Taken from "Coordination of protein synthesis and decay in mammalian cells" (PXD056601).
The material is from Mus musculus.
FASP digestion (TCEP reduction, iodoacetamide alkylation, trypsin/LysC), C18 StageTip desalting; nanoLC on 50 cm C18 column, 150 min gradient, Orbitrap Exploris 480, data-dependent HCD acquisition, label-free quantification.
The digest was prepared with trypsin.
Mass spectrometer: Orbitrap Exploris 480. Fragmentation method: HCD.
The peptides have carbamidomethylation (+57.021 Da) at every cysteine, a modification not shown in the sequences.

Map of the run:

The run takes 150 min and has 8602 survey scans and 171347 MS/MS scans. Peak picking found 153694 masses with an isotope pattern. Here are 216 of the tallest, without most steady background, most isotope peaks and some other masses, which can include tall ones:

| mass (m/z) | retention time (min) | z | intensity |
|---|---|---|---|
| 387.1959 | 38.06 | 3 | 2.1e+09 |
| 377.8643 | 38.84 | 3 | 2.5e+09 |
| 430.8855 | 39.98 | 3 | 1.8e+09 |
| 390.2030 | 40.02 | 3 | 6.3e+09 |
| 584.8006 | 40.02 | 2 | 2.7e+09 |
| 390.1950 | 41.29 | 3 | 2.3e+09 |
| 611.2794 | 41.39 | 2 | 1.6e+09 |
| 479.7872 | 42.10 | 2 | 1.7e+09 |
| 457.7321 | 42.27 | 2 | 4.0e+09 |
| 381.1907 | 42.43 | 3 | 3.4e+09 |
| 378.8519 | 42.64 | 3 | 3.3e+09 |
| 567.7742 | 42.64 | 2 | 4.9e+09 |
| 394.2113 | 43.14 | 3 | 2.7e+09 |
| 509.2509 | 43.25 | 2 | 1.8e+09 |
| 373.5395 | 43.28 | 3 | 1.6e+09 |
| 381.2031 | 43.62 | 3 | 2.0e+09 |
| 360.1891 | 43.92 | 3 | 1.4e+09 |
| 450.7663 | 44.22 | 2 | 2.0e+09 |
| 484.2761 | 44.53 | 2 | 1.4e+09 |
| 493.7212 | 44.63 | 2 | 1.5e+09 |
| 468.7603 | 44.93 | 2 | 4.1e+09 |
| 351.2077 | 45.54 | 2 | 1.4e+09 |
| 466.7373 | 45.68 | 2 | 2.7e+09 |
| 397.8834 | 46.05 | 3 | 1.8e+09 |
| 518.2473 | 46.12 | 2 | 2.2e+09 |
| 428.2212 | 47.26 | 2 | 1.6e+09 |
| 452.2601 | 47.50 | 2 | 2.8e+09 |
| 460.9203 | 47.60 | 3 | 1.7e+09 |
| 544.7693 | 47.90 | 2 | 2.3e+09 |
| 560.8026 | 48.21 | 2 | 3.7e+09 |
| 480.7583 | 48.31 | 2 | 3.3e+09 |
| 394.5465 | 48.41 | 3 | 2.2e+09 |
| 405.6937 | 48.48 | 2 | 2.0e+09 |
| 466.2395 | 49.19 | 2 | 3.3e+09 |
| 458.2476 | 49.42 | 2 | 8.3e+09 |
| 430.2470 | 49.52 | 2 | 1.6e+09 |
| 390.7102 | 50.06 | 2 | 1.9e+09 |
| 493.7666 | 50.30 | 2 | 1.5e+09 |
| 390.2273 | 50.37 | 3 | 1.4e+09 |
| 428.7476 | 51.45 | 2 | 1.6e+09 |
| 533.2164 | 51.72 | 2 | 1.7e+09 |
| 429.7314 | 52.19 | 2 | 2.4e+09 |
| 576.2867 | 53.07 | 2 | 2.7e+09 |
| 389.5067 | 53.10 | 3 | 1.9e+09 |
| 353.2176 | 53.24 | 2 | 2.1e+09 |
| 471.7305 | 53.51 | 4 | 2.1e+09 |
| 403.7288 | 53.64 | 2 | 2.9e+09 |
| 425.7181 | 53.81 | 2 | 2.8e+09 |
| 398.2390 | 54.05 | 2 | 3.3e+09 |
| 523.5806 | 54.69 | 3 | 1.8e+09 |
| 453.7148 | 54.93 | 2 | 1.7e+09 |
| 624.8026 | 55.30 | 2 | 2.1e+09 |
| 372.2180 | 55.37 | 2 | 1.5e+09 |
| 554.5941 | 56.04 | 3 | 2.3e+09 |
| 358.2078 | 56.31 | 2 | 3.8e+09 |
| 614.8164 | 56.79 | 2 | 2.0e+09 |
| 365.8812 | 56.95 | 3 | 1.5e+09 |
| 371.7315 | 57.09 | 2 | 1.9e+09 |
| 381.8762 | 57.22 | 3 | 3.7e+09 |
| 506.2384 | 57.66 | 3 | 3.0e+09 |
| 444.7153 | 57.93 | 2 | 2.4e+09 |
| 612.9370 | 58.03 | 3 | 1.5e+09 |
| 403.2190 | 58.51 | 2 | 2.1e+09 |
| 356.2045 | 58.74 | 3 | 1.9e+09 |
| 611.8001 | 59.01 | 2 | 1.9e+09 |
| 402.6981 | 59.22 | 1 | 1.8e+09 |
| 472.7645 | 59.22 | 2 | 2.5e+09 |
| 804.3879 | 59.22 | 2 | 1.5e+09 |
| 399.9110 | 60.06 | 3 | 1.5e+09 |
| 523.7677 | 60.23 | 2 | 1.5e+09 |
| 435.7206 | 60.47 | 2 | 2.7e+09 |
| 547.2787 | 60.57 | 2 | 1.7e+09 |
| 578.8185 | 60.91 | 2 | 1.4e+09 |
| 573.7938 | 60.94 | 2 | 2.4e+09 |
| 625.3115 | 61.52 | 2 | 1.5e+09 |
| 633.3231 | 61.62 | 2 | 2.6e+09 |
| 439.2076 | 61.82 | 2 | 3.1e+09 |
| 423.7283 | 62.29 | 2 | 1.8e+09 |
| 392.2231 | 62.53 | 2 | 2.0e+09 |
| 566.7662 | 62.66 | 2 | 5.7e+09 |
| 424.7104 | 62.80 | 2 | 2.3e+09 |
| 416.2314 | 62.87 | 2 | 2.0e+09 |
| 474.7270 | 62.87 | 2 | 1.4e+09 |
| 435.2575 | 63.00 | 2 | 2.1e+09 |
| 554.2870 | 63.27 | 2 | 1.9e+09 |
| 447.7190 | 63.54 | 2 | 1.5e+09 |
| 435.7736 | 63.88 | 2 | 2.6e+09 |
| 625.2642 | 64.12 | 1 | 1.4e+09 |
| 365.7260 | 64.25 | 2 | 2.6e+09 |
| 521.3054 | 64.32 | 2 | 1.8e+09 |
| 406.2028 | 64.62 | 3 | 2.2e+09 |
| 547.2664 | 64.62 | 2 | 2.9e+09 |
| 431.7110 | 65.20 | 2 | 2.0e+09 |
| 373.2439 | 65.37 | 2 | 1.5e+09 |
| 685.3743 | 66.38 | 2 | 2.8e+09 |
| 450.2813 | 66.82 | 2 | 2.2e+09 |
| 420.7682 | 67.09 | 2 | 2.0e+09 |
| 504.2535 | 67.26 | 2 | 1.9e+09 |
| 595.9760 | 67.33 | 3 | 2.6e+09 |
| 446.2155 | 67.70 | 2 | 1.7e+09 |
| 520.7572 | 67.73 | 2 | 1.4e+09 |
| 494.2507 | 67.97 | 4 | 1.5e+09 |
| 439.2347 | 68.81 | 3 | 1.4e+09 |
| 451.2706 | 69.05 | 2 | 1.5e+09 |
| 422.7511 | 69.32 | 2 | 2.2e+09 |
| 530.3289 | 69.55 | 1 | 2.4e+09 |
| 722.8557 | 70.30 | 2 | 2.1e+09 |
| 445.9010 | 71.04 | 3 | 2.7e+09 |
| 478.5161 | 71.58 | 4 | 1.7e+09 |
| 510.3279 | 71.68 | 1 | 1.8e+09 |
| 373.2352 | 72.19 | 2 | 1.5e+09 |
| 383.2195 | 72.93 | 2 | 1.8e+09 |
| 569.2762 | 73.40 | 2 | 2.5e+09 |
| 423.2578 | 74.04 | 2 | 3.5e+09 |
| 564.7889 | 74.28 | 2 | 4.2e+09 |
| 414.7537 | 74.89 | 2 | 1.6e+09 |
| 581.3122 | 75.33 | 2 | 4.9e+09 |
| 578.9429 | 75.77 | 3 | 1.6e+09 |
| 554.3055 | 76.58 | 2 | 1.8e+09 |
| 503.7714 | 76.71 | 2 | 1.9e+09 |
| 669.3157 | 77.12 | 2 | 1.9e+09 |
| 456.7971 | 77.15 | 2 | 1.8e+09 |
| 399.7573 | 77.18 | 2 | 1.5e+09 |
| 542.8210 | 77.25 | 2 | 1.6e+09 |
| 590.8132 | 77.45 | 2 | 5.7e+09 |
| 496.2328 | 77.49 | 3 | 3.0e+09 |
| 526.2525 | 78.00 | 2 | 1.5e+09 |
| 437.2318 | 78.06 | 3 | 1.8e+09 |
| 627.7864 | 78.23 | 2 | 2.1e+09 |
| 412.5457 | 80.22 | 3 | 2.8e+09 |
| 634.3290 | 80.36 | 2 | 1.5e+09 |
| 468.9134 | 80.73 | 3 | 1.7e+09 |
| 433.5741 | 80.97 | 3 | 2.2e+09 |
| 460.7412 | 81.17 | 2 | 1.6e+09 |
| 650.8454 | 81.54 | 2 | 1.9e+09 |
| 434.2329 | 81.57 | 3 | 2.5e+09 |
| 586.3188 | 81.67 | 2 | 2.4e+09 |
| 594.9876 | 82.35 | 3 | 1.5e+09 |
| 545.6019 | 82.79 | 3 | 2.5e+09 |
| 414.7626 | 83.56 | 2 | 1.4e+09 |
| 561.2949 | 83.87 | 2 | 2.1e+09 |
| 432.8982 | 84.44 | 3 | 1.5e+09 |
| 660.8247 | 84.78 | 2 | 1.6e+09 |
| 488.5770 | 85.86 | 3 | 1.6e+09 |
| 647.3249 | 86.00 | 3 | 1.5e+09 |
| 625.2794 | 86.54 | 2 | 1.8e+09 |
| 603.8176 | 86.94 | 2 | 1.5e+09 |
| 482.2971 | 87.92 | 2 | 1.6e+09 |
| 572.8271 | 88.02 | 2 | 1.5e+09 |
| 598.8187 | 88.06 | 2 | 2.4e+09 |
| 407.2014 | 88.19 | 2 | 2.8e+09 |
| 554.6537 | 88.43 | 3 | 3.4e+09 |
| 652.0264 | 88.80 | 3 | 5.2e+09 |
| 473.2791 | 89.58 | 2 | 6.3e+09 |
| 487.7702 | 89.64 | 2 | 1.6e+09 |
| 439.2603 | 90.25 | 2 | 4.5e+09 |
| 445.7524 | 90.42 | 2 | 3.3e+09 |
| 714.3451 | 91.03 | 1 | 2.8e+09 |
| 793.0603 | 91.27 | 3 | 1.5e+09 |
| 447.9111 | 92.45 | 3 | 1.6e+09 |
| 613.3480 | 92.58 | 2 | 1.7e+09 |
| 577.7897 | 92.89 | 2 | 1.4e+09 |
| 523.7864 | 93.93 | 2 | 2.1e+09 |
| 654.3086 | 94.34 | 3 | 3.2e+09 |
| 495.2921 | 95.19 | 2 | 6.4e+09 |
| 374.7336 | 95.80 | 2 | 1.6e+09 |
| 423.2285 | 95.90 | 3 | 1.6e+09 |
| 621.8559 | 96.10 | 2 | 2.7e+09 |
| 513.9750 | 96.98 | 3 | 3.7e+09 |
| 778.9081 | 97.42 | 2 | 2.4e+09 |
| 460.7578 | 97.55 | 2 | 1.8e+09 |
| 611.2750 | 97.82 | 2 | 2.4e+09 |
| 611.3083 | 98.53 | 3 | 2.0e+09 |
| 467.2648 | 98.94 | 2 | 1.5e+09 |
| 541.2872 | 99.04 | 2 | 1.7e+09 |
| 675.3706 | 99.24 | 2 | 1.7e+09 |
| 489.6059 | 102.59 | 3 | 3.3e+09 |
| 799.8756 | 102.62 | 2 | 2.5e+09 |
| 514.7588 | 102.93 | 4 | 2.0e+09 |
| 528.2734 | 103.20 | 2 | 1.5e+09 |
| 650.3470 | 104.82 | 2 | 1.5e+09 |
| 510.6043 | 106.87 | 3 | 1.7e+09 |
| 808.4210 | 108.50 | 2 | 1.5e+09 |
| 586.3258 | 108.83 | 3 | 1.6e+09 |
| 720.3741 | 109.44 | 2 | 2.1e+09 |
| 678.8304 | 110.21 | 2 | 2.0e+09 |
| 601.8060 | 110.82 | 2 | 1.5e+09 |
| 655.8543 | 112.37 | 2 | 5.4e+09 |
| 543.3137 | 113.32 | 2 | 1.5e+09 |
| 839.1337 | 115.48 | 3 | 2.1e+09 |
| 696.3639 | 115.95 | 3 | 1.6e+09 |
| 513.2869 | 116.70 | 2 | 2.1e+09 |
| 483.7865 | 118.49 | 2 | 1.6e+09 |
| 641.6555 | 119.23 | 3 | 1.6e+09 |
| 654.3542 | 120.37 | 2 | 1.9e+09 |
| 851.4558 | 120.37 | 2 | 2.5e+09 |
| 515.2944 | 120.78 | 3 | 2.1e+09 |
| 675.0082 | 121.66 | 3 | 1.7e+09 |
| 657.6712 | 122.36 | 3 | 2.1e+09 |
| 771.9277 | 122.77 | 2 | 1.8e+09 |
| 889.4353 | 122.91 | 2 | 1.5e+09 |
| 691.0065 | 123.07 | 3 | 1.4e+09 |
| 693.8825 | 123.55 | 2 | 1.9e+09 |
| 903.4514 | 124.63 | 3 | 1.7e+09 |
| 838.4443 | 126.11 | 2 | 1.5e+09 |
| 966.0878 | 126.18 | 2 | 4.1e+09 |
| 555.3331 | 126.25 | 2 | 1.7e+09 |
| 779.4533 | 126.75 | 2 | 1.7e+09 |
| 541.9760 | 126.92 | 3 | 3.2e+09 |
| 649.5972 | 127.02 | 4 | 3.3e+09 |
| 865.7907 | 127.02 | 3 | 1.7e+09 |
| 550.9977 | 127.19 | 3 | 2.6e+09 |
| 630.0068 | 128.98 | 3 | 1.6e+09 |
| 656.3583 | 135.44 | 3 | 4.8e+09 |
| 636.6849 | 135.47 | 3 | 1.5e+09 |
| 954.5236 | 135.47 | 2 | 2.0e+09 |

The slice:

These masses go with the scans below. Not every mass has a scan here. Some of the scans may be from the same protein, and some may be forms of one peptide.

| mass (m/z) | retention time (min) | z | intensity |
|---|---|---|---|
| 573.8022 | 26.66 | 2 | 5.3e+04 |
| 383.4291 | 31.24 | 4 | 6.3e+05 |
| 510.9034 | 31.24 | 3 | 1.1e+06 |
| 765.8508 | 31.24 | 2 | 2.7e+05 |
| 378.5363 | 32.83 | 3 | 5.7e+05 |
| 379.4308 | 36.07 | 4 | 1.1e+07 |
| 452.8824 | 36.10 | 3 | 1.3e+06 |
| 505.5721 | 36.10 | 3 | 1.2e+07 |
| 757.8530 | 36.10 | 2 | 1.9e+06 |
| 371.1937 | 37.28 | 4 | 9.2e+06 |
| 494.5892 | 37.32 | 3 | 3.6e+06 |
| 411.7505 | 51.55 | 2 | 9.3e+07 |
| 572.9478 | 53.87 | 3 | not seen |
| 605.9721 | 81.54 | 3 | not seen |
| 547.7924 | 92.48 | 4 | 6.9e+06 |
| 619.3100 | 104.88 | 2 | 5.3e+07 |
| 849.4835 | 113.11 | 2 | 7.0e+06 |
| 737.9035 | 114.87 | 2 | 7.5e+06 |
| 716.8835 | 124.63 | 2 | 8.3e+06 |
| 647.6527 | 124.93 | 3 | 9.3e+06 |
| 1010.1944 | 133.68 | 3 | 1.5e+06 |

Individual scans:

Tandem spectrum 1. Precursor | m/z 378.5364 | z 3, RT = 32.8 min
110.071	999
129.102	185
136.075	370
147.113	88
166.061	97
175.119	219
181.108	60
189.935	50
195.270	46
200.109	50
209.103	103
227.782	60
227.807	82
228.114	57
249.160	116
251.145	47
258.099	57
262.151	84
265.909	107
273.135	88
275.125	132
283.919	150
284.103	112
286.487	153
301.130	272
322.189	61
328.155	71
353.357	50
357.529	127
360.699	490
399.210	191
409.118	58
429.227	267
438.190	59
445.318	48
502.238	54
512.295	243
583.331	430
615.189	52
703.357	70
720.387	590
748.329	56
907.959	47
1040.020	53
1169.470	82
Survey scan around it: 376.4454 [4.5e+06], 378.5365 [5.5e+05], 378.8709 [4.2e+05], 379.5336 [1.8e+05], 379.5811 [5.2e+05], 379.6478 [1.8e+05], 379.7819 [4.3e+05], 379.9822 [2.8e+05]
ID: IYHHALHSR
Probability correct: 99%
Peak annotations:
110.071 H immonium
720.387 y6
360.699 y6 2+
583.331 y5
136.075 Y immonium
301.130 int. YH
429.227 y7 2+
512.295 y4
175.119 y1
399.210 y3
286.487 y7 3+
275.125 int. HH
249.160 a2
209.103 int. HA
273.135 int. YH-CO
262.151 y2
703.357 y6-NH3
322.189 int. HAL
181.108 int. HA-CO
438.190 int. YHH
200.109 y3 2+

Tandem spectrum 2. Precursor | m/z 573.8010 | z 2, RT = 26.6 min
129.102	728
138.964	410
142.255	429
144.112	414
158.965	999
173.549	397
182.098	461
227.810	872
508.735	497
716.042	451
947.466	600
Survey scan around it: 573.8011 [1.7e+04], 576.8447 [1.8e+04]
ID: KAPTTEEDKK
Probability correct: 60%
Peak annotations:
129.102 y1-H2O
947.466 y8

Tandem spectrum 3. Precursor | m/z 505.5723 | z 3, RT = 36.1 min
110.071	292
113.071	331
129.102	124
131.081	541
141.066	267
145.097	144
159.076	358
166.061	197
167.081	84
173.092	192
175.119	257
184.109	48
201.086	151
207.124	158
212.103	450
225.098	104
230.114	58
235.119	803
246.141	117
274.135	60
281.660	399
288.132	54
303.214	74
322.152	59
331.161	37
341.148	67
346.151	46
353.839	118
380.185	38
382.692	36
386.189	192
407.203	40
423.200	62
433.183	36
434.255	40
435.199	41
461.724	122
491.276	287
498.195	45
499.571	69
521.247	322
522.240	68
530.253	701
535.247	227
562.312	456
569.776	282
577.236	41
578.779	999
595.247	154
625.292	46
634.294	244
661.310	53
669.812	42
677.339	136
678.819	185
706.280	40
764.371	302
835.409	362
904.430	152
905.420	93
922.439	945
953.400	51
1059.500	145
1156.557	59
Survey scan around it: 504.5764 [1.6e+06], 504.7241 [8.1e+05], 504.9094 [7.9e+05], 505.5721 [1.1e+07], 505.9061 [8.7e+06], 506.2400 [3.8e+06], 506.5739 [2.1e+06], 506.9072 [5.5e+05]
ID: GTAEPHSASDAGMKR
Probability correct: 99%
Peak annotations:
578.779 y11 2+
922.439 y9
235.119 int. PH
530.253 y10 2+
131.081 a2
562.312 y5
212.103 b3-H2O
281.660 y5 2+
835.409 y8
159.076 b2
521.247 y10-H2O 2+
764.371 y7
110.071 H immonium
491.276 y4
569.776 y11-H2O 2+
141.066 b2-H2O
175.119 y1
634.294 y12-H2O 2+
173.092 int. TA
678.819 y13 2+
207.124 int. PH-CO
595.247 int. PHSASD
904.430 y9-H2O
201.086 int. AE
1059.500 y10
145.097 int. TA-CO
677.339 y6
461.724 y9 2+
246.141 y4 2+
225.098 int. HS
905.420 y9-NH3
303.214 y2
499.571 precursor-H2O 3+
341.148 b4-H2O
1156.557 y11
322.152 int. PHS
230.114 b3
288.132 b6-H2O 2+
953.400 b10
669.812 y13-H2O 2+
435.199 int. AEPH
434.255 y3
382.692 y7 2+

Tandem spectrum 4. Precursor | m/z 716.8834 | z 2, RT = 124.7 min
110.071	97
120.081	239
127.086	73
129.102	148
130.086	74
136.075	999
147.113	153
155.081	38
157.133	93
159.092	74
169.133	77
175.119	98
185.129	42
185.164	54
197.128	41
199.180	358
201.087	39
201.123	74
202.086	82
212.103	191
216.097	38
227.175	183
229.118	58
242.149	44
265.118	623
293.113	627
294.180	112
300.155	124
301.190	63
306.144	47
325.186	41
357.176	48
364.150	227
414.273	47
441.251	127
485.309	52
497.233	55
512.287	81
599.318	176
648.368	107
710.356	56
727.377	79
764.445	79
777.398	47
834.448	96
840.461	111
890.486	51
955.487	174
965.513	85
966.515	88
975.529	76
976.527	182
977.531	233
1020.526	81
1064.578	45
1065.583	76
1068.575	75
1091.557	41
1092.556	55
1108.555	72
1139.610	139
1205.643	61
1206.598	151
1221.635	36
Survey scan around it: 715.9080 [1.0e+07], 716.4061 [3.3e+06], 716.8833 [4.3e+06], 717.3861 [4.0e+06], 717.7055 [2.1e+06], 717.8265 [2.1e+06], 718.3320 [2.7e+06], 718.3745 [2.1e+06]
ID: ILGEWWYALGPK
Probability correct: 99%
Peak annotations:
136.075 Y immonium
199.180 a2
227.175 b2
599.318 b5
147.113 y1
1206.598 y10
129.102 y1-H2O
300.155 int. LGE
648.368 y6
834.448 y7
1020.526 y8
159.092 W immonium
130.086 y1-NH3
301.190 y3
485.309 y5
414.273 y4
242.149 int. ALG

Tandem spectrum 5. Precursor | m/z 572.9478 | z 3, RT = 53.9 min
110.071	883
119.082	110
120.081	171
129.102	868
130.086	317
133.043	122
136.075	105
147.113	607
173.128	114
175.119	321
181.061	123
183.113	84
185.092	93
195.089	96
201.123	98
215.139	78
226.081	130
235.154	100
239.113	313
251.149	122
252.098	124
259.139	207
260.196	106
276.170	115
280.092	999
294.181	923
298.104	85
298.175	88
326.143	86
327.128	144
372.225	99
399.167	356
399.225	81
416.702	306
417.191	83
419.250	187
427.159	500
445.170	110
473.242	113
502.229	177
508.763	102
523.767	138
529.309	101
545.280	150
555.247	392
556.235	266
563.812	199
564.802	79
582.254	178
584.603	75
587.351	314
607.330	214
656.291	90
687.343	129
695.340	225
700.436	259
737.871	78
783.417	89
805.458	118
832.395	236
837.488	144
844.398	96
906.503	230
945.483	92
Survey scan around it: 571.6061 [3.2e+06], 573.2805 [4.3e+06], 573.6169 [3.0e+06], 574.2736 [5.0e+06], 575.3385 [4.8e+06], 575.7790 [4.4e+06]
ID: QNTCSSTTHLAQQLK
Probability correct: 99%
Peak annotations:
294.181 y5 2+
110.071 H immonium
129.102 y1-H2O
147.113 y1
130.086 y1-NH3
587.351 y5
700.436 y6
607.330 y11 2+
563.812 y10 2+
419.250 y7 2+
327.128 b3-NH3
837.488 y7
226.081 b2-NH3
687.343 y12 2+
133.043 C(cam) immonium
260.196 y2
656.291 b12-H2O 2+
326.143 b3-H2O
737.871 y13 2+

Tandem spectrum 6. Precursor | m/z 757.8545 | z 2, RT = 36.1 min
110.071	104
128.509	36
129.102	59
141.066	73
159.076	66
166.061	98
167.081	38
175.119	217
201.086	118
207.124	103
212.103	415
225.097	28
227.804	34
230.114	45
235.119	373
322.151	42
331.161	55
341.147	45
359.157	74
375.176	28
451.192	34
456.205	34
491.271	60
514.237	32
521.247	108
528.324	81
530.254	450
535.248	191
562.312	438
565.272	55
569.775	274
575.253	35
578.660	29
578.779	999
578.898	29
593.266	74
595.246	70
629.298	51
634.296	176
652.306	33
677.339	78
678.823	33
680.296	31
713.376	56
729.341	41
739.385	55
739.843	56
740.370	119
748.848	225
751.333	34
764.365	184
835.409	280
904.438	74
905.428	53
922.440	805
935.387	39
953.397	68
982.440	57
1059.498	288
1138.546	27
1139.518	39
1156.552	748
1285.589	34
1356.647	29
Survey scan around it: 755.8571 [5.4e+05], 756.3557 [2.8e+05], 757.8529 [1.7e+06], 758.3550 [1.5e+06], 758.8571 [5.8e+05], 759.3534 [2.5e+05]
Same neutral mass as scan 3, in a different charge state and at about the same time. The peaks in common include scan 3's y7, y8, y9, y10, y10 2+, y11, y11 2+ and y13 2+.
ID: GTAEPHSASDAGMKR
Probability correct: 99%
Peak annotations:
578.779 y11 2+
922.440 y9
1156.552 y11
530.254 y10 2+
562.312 y5
212.103 b3-H2O
235.119 int. PH
1059.498 y10
835.409 y8
569.775 y11-H2O 2+
748.848 precursor-H2O 2+
175.119 y1
764.365 y7
634.296 y12-H2O 2+
201.086 int. AE
521.247 y10-H2O 2+
110.071 H immonium
207.124 int. PH-CO
677.339 y6
593.266 b6
359.157 b4
904.438 y9-H2O
141.066 b2-H2O
595.246 int. PHSASD
953.397 b10
159.076 b2
491.271 y4
331.161 a4
565.272 a6
341.147 b4-H2O
230.114 b3
322.151 int. PHS
729.341 y14 2+
935.387 b10-H2O
1139.518 y11-NH3
575.253 b6-H2O
451.192 int. EPHS
1285.589 y12
751.333 b8
456.205 b5
652.306 a7
678.823 y13 2+
680.296 b7
1356.647 y13
225.097 int. HS
1138.546 y11-H2O

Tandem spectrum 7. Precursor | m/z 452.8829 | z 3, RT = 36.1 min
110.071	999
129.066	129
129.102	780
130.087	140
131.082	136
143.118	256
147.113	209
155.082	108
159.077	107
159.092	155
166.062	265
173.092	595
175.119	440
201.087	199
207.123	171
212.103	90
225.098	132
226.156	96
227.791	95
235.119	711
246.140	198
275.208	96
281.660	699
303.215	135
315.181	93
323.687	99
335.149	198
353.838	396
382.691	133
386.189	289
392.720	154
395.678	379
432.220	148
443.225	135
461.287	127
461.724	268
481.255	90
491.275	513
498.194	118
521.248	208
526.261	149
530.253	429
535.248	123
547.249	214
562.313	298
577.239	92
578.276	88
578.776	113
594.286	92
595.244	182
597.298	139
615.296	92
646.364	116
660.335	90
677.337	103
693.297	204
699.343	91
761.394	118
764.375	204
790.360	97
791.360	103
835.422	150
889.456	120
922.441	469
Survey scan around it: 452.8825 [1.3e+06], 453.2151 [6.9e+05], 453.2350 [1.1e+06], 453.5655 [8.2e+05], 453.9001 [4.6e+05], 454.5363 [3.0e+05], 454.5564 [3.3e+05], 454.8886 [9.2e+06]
Against scan 6, this peptide measures about 158.07 Da lighter. The two peak together, so the shorter may have broken off the longer in the ion source. Shared peaks include that scan's y1, y4, y5, y6, y7, y9, y10 2+ and y11 2+. Moved by the same mass: that scan's b4 to 201.087 (b2 here).
ID: AEPHSASDAGMKR
Probability correct: 99%
Peak annotations:
110.071 H immonium
235.119 int. PH
281.660 y5 2+
173.092 a2
491.275 y4
922.441 y9
175.119 y1
530.253 y10 2+
353.838 y10 3+
562.313 y5
386.189 y11 3+
461.724 y9 2+
521.248 y10-H2O 2+
764.375 y7
201.087 b2
246.140 y4 2+
595.244 int. PHSASD
207.123 int. PH-CO
131.082 int. SA-CO
303.215 y2
382.691 y7 2+
225.098 int. HS
129.066 int. AG
578.776 y11 2+
159.077 int. SA
677.337 y6

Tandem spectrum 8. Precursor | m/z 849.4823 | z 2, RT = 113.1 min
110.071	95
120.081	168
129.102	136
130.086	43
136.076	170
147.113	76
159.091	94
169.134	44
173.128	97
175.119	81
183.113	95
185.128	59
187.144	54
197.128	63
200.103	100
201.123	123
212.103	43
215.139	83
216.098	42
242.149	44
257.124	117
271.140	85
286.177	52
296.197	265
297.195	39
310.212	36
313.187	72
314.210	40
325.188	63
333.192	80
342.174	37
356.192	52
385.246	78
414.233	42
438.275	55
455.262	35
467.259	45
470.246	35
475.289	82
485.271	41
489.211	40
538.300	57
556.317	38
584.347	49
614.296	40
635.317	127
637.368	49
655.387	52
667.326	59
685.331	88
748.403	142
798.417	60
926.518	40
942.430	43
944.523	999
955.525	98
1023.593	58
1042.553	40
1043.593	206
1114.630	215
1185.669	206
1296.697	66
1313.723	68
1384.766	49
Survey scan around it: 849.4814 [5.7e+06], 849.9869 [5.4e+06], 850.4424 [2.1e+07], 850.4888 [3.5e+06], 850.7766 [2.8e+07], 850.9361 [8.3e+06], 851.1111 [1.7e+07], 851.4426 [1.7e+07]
ID: VTLAQAAVPVLCGSALK
Probability correct: 99%
Peak annotations:
944.523 y9
296.197 b3-H2O
1114.630 y11
1185.669 y12
1043.593 y10
748.403 y7
129.102 y1-H2O
635.317 y6
201.123 b2
200.103 int. AQ
173.128 a2
183.113 b2-H2O
271.140 int. AQA
215.139 int. TL
475.289 y5
385.246 b4
147.113 y1
313.187 int. LAQ
1313.723 y13
1296.697 y13-NH3
197.128 int. VP
185.128 int. LA
187.144 int. TL-CO
286.177 int. TLA
655.387 b7
584.347 b6
637.368 b7-H2O
1384.766 y14
169.134 int. VP-CO
242.149 int. AAV
130.086 y1-NH3
216.098 int. GSA
414.233 int. TLAQ
614.296 int. PVLCGS
314.210 b3
926.518 y9-H2O
310.212 int. PVL
470.246 int. PVLC
Probably co-isolated: AGQVVTIWASGAGATHSPPTDLVWK, charge 3, m/z 850.44; its peaks: b3 257.124, y2 333.192, b4 356.192, b5 455.262, y8 955.525, y9 1042.553

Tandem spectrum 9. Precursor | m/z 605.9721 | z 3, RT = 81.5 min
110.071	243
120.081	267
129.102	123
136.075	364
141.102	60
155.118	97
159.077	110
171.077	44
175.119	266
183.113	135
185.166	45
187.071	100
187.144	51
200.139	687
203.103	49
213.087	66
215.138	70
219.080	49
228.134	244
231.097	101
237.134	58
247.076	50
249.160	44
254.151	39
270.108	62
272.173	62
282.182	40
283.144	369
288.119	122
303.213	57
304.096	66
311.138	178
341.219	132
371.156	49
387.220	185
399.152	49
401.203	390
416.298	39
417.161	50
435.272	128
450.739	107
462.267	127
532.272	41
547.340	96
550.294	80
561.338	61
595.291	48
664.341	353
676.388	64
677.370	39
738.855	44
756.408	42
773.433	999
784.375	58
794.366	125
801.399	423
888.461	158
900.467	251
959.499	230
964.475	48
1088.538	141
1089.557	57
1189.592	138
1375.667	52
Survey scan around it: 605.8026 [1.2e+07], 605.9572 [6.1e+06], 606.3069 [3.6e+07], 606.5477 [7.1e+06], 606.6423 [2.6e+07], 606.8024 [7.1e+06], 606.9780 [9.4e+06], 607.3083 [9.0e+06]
ID: no confident match
Part of the spectrum fits: FYVHNDIFR, charge 2, m/z 605.80; its peaks: y1 175.119, b2 311.138, y3 435.272, y4 550.294, y5 664.341, y6 801.399, y7 900.467

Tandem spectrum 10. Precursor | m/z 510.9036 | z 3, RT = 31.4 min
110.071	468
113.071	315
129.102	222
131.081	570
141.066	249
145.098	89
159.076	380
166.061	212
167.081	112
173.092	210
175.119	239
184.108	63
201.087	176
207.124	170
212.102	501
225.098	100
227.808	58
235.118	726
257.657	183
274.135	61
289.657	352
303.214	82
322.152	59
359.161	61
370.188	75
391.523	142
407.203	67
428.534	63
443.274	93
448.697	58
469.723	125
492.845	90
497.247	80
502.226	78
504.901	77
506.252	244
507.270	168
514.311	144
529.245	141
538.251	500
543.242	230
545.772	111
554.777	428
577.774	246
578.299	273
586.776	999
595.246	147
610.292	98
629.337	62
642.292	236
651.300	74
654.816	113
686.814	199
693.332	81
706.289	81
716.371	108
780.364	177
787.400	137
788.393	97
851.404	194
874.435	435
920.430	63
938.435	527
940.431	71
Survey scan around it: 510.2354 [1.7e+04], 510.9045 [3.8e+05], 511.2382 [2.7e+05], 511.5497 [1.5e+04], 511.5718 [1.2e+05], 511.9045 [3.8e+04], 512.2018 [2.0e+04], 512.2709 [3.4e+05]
Relative to scan 3, the neutral mass is about 15.99 Da heavier. Shared peaks include that scan's b2, y1 and y2. Moved by the same mass, divided by the ion's charge: scan 3's y4 to 507.270, y5 2+ to 289.657, y6 to 693.332, y7 to 780.364, y8 to 851.404.
ID: GTAEPHSASDAGM[+15.9949]KR
Probability correct: 99%
Peak annotations:
586.776 y11 2+
235.118 int. PH
131.081 a2
938.435 y9
212.102 b3-H2O
538.251 y10 2+
110.071 H immonium
874.435 y9-CH4SO
554.777 y11-CH4SO 2+
159.076 b2
289.657 y5 2+
141.066 b2-H2O
577.774 y11-H2O 2+
506.252 y10-CH4SO 2+
175.119 y1
642.292 y12-H2O 2+
173.092 int. TA
686.814 y13 2+
851.404 y8
257.657 y5-CH4SO 2+
780.364 y7
201.087 int. AE
207.124 int. PH-CO
507.270 y4
595.246 int. PHSASD
514.311 y5-CH4SO
529.245 y10-H2O 2+
787.400 y8-CH4SO
469.723 y9 2+
654.816 y13-CH4SO 2+
716.371 y7-CH4SO
225.098 int. HS
443.274 y4-CH4SO
145.098 int. TA-CO
303.214 y2
693.332 y6
504.901 precursor-H2O 3+
651.300 y12 2+
920.430 y9-H2O
629.337 y6-CH4SO
359.161 b4
322.152 int. PHS

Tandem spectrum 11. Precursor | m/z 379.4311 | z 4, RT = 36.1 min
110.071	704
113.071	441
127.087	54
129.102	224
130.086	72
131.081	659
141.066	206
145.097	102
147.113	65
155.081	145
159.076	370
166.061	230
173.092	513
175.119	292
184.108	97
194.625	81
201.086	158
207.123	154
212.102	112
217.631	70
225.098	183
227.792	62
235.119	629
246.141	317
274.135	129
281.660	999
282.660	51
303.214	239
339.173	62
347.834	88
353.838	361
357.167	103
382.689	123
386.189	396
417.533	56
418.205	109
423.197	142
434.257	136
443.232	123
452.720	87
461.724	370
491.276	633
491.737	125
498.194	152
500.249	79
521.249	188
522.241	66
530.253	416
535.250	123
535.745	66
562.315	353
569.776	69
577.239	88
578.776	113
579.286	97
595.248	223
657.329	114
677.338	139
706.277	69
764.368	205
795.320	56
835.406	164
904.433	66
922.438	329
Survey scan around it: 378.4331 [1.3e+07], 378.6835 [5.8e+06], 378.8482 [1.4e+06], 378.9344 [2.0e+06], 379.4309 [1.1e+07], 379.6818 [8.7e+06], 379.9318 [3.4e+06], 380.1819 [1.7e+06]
The same neutral mass as scan 3, at another charge and at about the same time. Recurring here: scan 3's y6, y7, y7 2+, y8, y9, y9 2+, y10 2+ and y11 2+.
ID: GTAEPHSASDAGMKR
Probability correct: 99%
Peak annotations:
281.660 y5 2+
110.071 H immonium
131.081 a2
491.276 y4
235.119 int. PH
173.092 int. TA
530.253 y10 2+
386.189 y11 3+
461.724 y9 2+
159.076 b2
353.838 y10 3+
562.315 y5
922.438 y9
246.141 y4 2+
175.119 y1
303.214 y2
595.248 int. PHSASD
141.066 b2-H2O
764.368 y7
521.249 y10-H2O 2+
225.098 int. HS
835.406 y8
201.086 int. AE
207.123 int. PH-CO
155.081 int. TA-H2O
677.338 y6
434.257 y3
382.689 y7 2+
578.776 y11 2+
212.102 b3-H2O
418.205 y8 2+
145.097 int. TA-CO
452.720 y9-H2O 2+
217.631 y3 2+
569.776 y11-H2O 2+
904.433 y9-H2O
339.173 y6 2+

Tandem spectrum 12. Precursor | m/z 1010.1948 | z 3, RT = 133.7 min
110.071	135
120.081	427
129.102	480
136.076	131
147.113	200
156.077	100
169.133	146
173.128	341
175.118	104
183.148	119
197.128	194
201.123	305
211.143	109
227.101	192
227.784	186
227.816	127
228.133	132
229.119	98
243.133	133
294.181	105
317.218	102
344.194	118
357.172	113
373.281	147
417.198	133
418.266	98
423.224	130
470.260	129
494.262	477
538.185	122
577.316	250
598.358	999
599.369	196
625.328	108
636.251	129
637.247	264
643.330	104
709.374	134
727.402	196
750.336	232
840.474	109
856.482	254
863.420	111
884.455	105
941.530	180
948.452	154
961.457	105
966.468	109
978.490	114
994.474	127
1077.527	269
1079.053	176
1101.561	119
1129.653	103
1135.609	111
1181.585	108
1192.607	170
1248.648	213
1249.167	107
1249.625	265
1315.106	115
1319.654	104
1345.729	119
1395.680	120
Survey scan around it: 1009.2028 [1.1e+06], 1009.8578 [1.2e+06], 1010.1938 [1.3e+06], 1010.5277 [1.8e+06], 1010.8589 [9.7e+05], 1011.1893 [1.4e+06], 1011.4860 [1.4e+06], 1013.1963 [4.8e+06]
ID: EAESLLLAGVEVPEPVFFCTIEPPSVAK
Probability correct: 90%
Peak annotations:
598.358 y6
129.102 y1-H2O
120.081 F immonium
201.123 y2-NH3
856.482 a9
1248.648 y11
147.113 y1
727.402 y7
941.530 y9
709.374 y7-H2O
228.133 int. AGV
423.224 int. VPEP
1395.680 y12
1101.561 y10
344.194 int. PVF
840.474 y8
625.328 b6-H2O
884.455 b9
643.330 b6
317.218 y3

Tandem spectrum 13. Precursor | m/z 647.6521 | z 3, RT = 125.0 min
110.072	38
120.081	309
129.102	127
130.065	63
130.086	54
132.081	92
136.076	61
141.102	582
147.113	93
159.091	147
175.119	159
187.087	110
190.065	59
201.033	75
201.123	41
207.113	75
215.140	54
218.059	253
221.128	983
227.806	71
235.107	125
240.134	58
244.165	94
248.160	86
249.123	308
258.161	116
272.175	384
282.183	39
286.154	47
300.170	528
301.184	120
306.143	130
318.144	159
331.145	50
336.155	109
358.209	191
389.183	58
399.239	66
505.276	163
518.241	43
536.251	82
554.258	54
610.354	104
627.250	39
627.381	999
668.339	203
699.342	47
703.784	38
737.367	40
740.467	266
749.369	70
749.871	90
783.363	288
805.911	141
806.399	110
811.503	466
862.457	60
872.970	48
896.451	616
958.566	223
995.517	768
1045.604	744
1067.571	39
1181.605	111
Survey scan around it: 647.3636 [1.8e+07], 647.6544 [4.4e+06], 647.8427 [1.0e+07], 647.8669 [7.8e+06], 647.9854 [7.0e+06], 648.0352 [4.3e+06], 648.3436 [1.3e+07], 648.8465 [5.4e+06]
ID: GCILTLVERMDEEFTK
Probability correct: 90%
Peak annotations:
120.081 F immonium
218.059 b2
805.911 y13 2+
129.102 y1-H2O
147.113 y1
749.871 y12 2+ M+1
248.160 y2
749.369 y12 2+
862.457 y14 2+
190.065 a2
130.086 y1-NH3
331.145 b3
Probably co-isolated: IWVLDYFGGPK, charge 2, m/z 647.84; its peaks: y2 244.165, b2 300.170, y4 358.209, b3 399.239, y5 505.276, y6 668.339, y8 896.451, y9 995.517, y10 1181.605

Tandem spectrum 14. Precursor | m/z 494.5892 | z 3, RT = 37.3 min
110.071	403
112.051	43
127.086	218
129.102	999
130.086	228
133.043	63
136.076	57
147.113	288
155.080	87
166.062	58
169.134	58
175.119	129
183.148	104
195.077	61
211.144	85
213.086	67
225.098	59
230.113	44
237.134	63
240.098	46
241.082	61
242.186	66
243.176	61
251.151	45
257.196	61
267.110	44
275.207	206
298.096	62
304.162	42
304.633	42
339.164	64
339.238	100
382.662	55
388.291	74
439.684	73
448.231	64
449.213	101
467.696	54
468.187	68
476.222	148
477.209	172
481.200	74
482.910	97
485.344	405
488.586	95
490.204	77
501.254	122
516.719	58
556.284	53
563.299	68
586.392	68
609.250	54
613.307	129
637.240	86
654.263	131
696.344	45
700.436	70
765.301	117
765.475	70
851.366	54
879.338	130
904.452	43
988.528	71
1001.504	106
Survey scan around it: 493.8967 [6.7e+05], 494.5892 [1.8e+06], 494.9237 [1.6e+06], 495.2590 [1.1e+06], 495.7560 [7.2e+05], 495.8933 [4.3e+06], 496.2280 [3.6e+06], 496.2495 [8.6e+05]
ID: QEVHCQNTPLKK
Probability correct: 99%
Peak annotations:
129.102 y1-H2O
485.344 y4
110.071 H immonium
147.113 y1
130.086 y1-NH3
275.207 y2
477.209 b4-NH3
476.222 b4-H2O
654.263 b5
879.338 b7-NH3
765.301 b6-NH3
183.148 int. PL-CO
339.238 int. PLK
488.586 precursor-H2O 3+
637.240 b5-NH3
211.144 int. PL
490.204 b8-H2O 2+
388.291 y3
439.684 b7-H2O 2+
988.528 y8
700.436 y6
586.392 y5
563.299 y9 2+
242.186 int. LK
339.164 b3-H2O
133.043 C(cam) immonium
237.134 int. VH
298.096 int. HC
257.196 y2-H2O
241.082 b2-NH3
243.176 y4 2+
382.662 b6-H2O 2+
240.098 b2-H2O
230.113 a2

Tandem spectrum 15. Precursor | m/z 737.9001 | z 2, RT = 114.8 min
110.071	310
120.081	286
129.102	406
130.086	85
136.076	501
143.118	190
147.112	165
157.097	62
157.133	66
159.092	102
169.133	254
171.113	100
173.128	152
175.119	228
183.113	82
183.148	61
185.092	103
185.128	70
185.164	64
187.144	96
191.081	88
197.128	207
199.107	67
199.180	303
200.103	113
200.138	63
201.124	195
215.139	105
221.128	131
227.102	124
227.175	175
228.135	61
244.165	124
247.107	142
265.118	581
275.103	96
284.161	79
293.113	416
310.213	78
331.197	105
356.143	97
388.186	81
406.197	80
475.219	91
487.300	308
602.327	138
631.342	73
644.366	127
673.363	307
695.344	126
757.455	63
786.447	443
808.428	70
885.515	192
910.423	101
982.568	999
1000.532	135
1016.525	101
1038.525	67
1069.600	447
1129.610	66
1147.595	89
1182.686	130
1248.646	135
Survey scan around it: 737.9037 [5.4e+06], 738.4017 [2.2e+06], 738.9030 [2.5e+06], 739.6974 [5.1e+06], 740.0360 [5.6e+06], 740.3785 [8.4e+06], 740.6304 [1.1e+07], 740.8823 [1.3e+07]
ID: EYLSPVLADLAQR
Probability correct: 99%
Peak annotations:
982.568 y9
265.118 a2
136.076 Y immonium
1069.600 y10
786.447 y7
293.113 b2
487.300 y4
673.363 y6
169.133 int. PV-CO
175.119 y1
197.128 int. PV
201.124 int. LS
885.515 y8
173.128 int. LS-CO
602.327 y5
1182.686 y11
200.103 int. AQ
185.092 int. SP
275.103 b2-H2O
475.219 b4-H2O
183.113 int. LS-H2O
388.186 b3-H2O
406.197 b3
284.161 int. SPV
310.213 int. PVL
185.128 int. LA
157.133 int. LA-CO
157.097 int. SP-CO
Probably co-isolated: ILTFDQLALESPK, charge 2, m/z 737.91; its peaks: y1 147.112, b2 227.175, y2 244.165, y3 331.197, y6 644.366, y9 1000.532, y10 1147.595, y11 1248.646

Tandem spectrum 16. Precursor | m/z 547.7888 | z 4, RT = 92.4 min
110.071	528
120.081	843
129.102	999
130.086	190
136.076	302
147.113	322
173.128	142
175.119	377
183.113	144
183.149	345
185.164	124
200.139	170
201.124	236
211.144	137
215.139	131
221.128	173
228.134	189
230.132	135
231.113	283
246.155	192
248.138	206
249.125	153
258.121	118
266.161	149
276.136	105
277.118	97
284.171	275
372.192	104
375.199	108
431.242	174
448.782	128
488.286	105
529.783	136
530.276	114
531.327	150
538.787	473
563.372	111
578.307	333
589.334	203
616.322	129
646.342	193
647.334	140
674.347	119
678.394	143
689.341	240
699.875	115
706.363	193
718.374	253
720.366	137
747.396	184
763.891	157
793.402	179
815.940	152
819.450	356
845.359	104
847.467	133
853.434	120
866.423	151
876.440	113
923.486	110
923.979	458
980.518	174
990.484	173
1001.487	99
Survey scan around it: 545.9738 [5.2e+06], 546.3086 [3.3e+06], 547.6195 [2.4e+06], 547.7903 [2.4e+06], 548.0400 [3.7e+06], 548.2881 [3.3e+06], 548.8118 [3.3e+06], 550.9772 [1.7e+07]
ID: MPLSEASDRELLKETIEAR
Probability correct: 99%
Peak annotations:
923.979 y16 2+
175.119 y1
718.374 y6
589.334 y5
246.155 y2
980.518 y17 2+
815.940 y14 2+
616.322 y16 3+
375.199 y3
488.286 y4

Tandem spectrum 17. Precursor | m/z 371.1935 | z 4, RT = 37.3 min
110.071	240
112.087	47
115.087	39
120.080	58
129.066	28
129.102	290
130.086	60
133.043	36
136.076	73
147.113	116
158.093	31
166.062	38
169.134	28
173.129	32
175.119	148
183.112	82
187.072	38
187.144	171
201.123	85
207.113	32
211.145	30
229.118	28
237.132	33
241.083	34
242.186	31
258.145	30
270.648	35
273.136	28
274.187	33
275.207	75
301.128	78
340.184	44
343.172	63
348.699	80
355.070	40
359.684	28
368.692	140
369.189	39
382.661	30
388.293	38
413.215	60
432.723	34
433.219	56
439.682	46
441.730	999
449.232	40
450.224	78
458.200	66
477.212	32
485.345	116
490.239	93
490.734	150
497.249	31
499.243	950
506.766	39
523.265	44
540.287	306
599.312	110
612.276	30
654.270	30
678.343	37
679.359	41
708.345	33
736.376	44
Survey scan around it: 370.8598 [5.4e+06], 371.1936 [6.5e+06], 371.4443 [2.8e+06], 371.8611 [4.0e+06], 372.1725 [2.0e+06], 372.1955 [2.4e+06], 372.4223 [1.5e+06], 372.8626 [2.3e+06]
Same neutral mass as scan 14, at another charge and at about the same time. Recurring here: scan 14's b5, y1, y2, y3 and y4.
ID: QEVHCQNTPLKK
Probability correct: 90%
Peak annotations:
129.102 y1-H2O
110.071 H immonium
147.113 y1
485.345 y4
275.207 y2
130.086 y1-NH3
439.682 b7-H2O 2+
388.293 y3
133.043 C(cam) immonium
241.083 b2-NH3
477.212 b4-NH3
382.661 b6-H2O 2+
654.270 b5

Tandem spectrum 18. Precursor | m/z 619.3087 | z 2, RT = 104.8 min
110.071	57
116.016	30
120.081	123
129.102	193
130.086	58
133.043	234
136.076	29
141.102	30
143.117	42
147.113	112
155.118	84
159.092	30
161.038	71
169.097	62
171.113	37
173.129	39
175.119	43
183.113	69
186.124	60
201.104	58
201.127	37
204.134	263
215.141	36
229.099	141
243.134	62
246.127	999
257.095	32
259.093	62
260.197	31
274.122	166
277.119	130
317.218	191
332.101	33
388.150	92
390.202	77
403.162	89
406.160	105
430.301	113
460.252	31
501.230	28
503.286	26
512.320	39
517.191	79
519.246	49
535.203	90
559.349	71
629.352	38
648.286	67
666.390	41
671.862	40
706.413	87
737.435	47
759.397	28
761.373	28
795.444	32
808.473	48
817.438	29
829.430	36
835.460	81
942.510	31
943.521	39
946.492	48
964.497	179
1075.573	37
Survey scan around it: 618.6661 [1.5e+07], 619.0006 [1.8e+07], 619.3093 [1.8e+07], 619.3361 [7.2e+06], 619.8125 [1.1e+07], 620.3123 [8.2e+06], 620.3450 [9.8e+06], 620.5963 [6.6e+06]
ID: CLEEFELLGK
Probability correct: 99%
Peak annotations:
246.127 a2
204.134 y2
133.043 a1
129.102 y1-H2O
317.218 y3
964.497 y8
274.122 b2
277.119 int. EF
120.081 F immonium
430.301 y4
147.113 y1
406.160 int. EEF
388.150 int. EEF-H2O
535.203 int. EEFE
403.162 b3
706.413 y6
835.460 y7
390.202 int. FEL
559.349 y5
259.093 int. EE
243.134 int. LE
186.124 y2-H2O
130.086 y1-NH3
519.246 int. LEEF
946.492 y8-H2O
143.117 int. LG-CO
171.113 int. LG
215.141 int. LE-CO
817.438 y7-H2O
503.286 int. FELL

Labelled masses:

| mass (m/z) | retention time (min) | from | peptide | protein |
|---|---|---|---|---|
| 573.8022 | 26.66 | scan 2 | KAPTTEEDKK (uncertain) | Eif3c, if the peptide is right |
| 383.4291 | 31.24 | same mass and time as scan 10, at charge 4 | GTAEPHSASDAGM[+15.9949]KR | Abhd12 |
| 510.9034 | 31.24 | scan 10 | GTAEPHSASDAGM[+15.9949]KR | Abhd12 |
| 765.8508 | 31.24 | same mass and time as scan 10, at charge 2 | GTAEPHSASDAGM[+15.9949]KR | Abhd12 |
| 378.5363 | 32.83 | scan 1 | IYHHALHSR | Eif3c |
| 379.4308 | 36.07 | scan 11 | GTAEPHSASDAGMKR | Abhd12 |
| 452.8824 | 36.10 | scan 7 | AEPHSASDAGMKR | Abhd12 |
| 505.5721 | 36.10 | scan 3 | GTAEPHSASDAGMKR | Abhd12 |
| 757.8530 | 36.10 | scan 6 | GTAEPHSASDAGMKR | Abhd12 |
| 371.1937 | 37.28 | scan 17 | QEVHCQNTPLKK | Anln |
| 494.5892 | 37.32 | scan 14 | QEVHCQNTPLKK | Anln |
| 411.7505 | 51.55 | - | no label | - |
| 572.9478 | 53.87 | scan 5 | QNTCSSTTHLAQQLK | Anln |
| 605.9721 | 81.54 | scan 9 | no label | - |
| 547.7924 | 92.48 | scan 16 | MPLSEASDRELLKETIEAR | Gfm2 |
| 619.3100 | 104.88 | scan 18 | CLEEFELLGK | Eif3c |
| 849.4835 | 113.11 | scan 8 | VTLAQAAVPVLCGSALK | Gfm2 |
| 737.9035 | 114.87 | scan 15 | EYLSPVLADLAQR | Gfm2 |
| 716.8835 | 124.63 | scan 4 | ILGEWWYALGPK | Cic |
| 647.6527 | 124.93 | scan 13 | GCILTLVERMDEEFTK | Eif3c |
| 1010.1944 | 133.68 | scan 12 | EAESLLLAGVEVPEPVFFCTIEPPSVAK | Gfm2 |

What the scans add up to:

- Scans 1, 13 and 18: 3 peptides of Eukaryotic translation initiation factor 3 subunit C (Eif3c, Q8R1B4). These scans cover residues 79-88, 440-455 and 571-579 of its 911 residues. Scan 2 may belong here too.
- Scans 3, 6, 7, 10 and 11: 2 peptides of Lysophosphatidylserine lipase ABHD12 (Abhd12, Q99LR1). These scans cover residues 46-60 of its 398 residues.
- Scans 5, 14 and 17: 2 peptides of Anillin (Anln, Q8K298). These scans cover residues 409-423 and 460-471 of its 1121 residues.
- Scans 8, 12, 15 and 16: 4 peptides of Ribosome-releasing factor 2, mitochondrial (Gfm2, Q8R2Q4). These scans cover residues 259-277, 318-334, 473-500 and 696-708 of its 779 residues.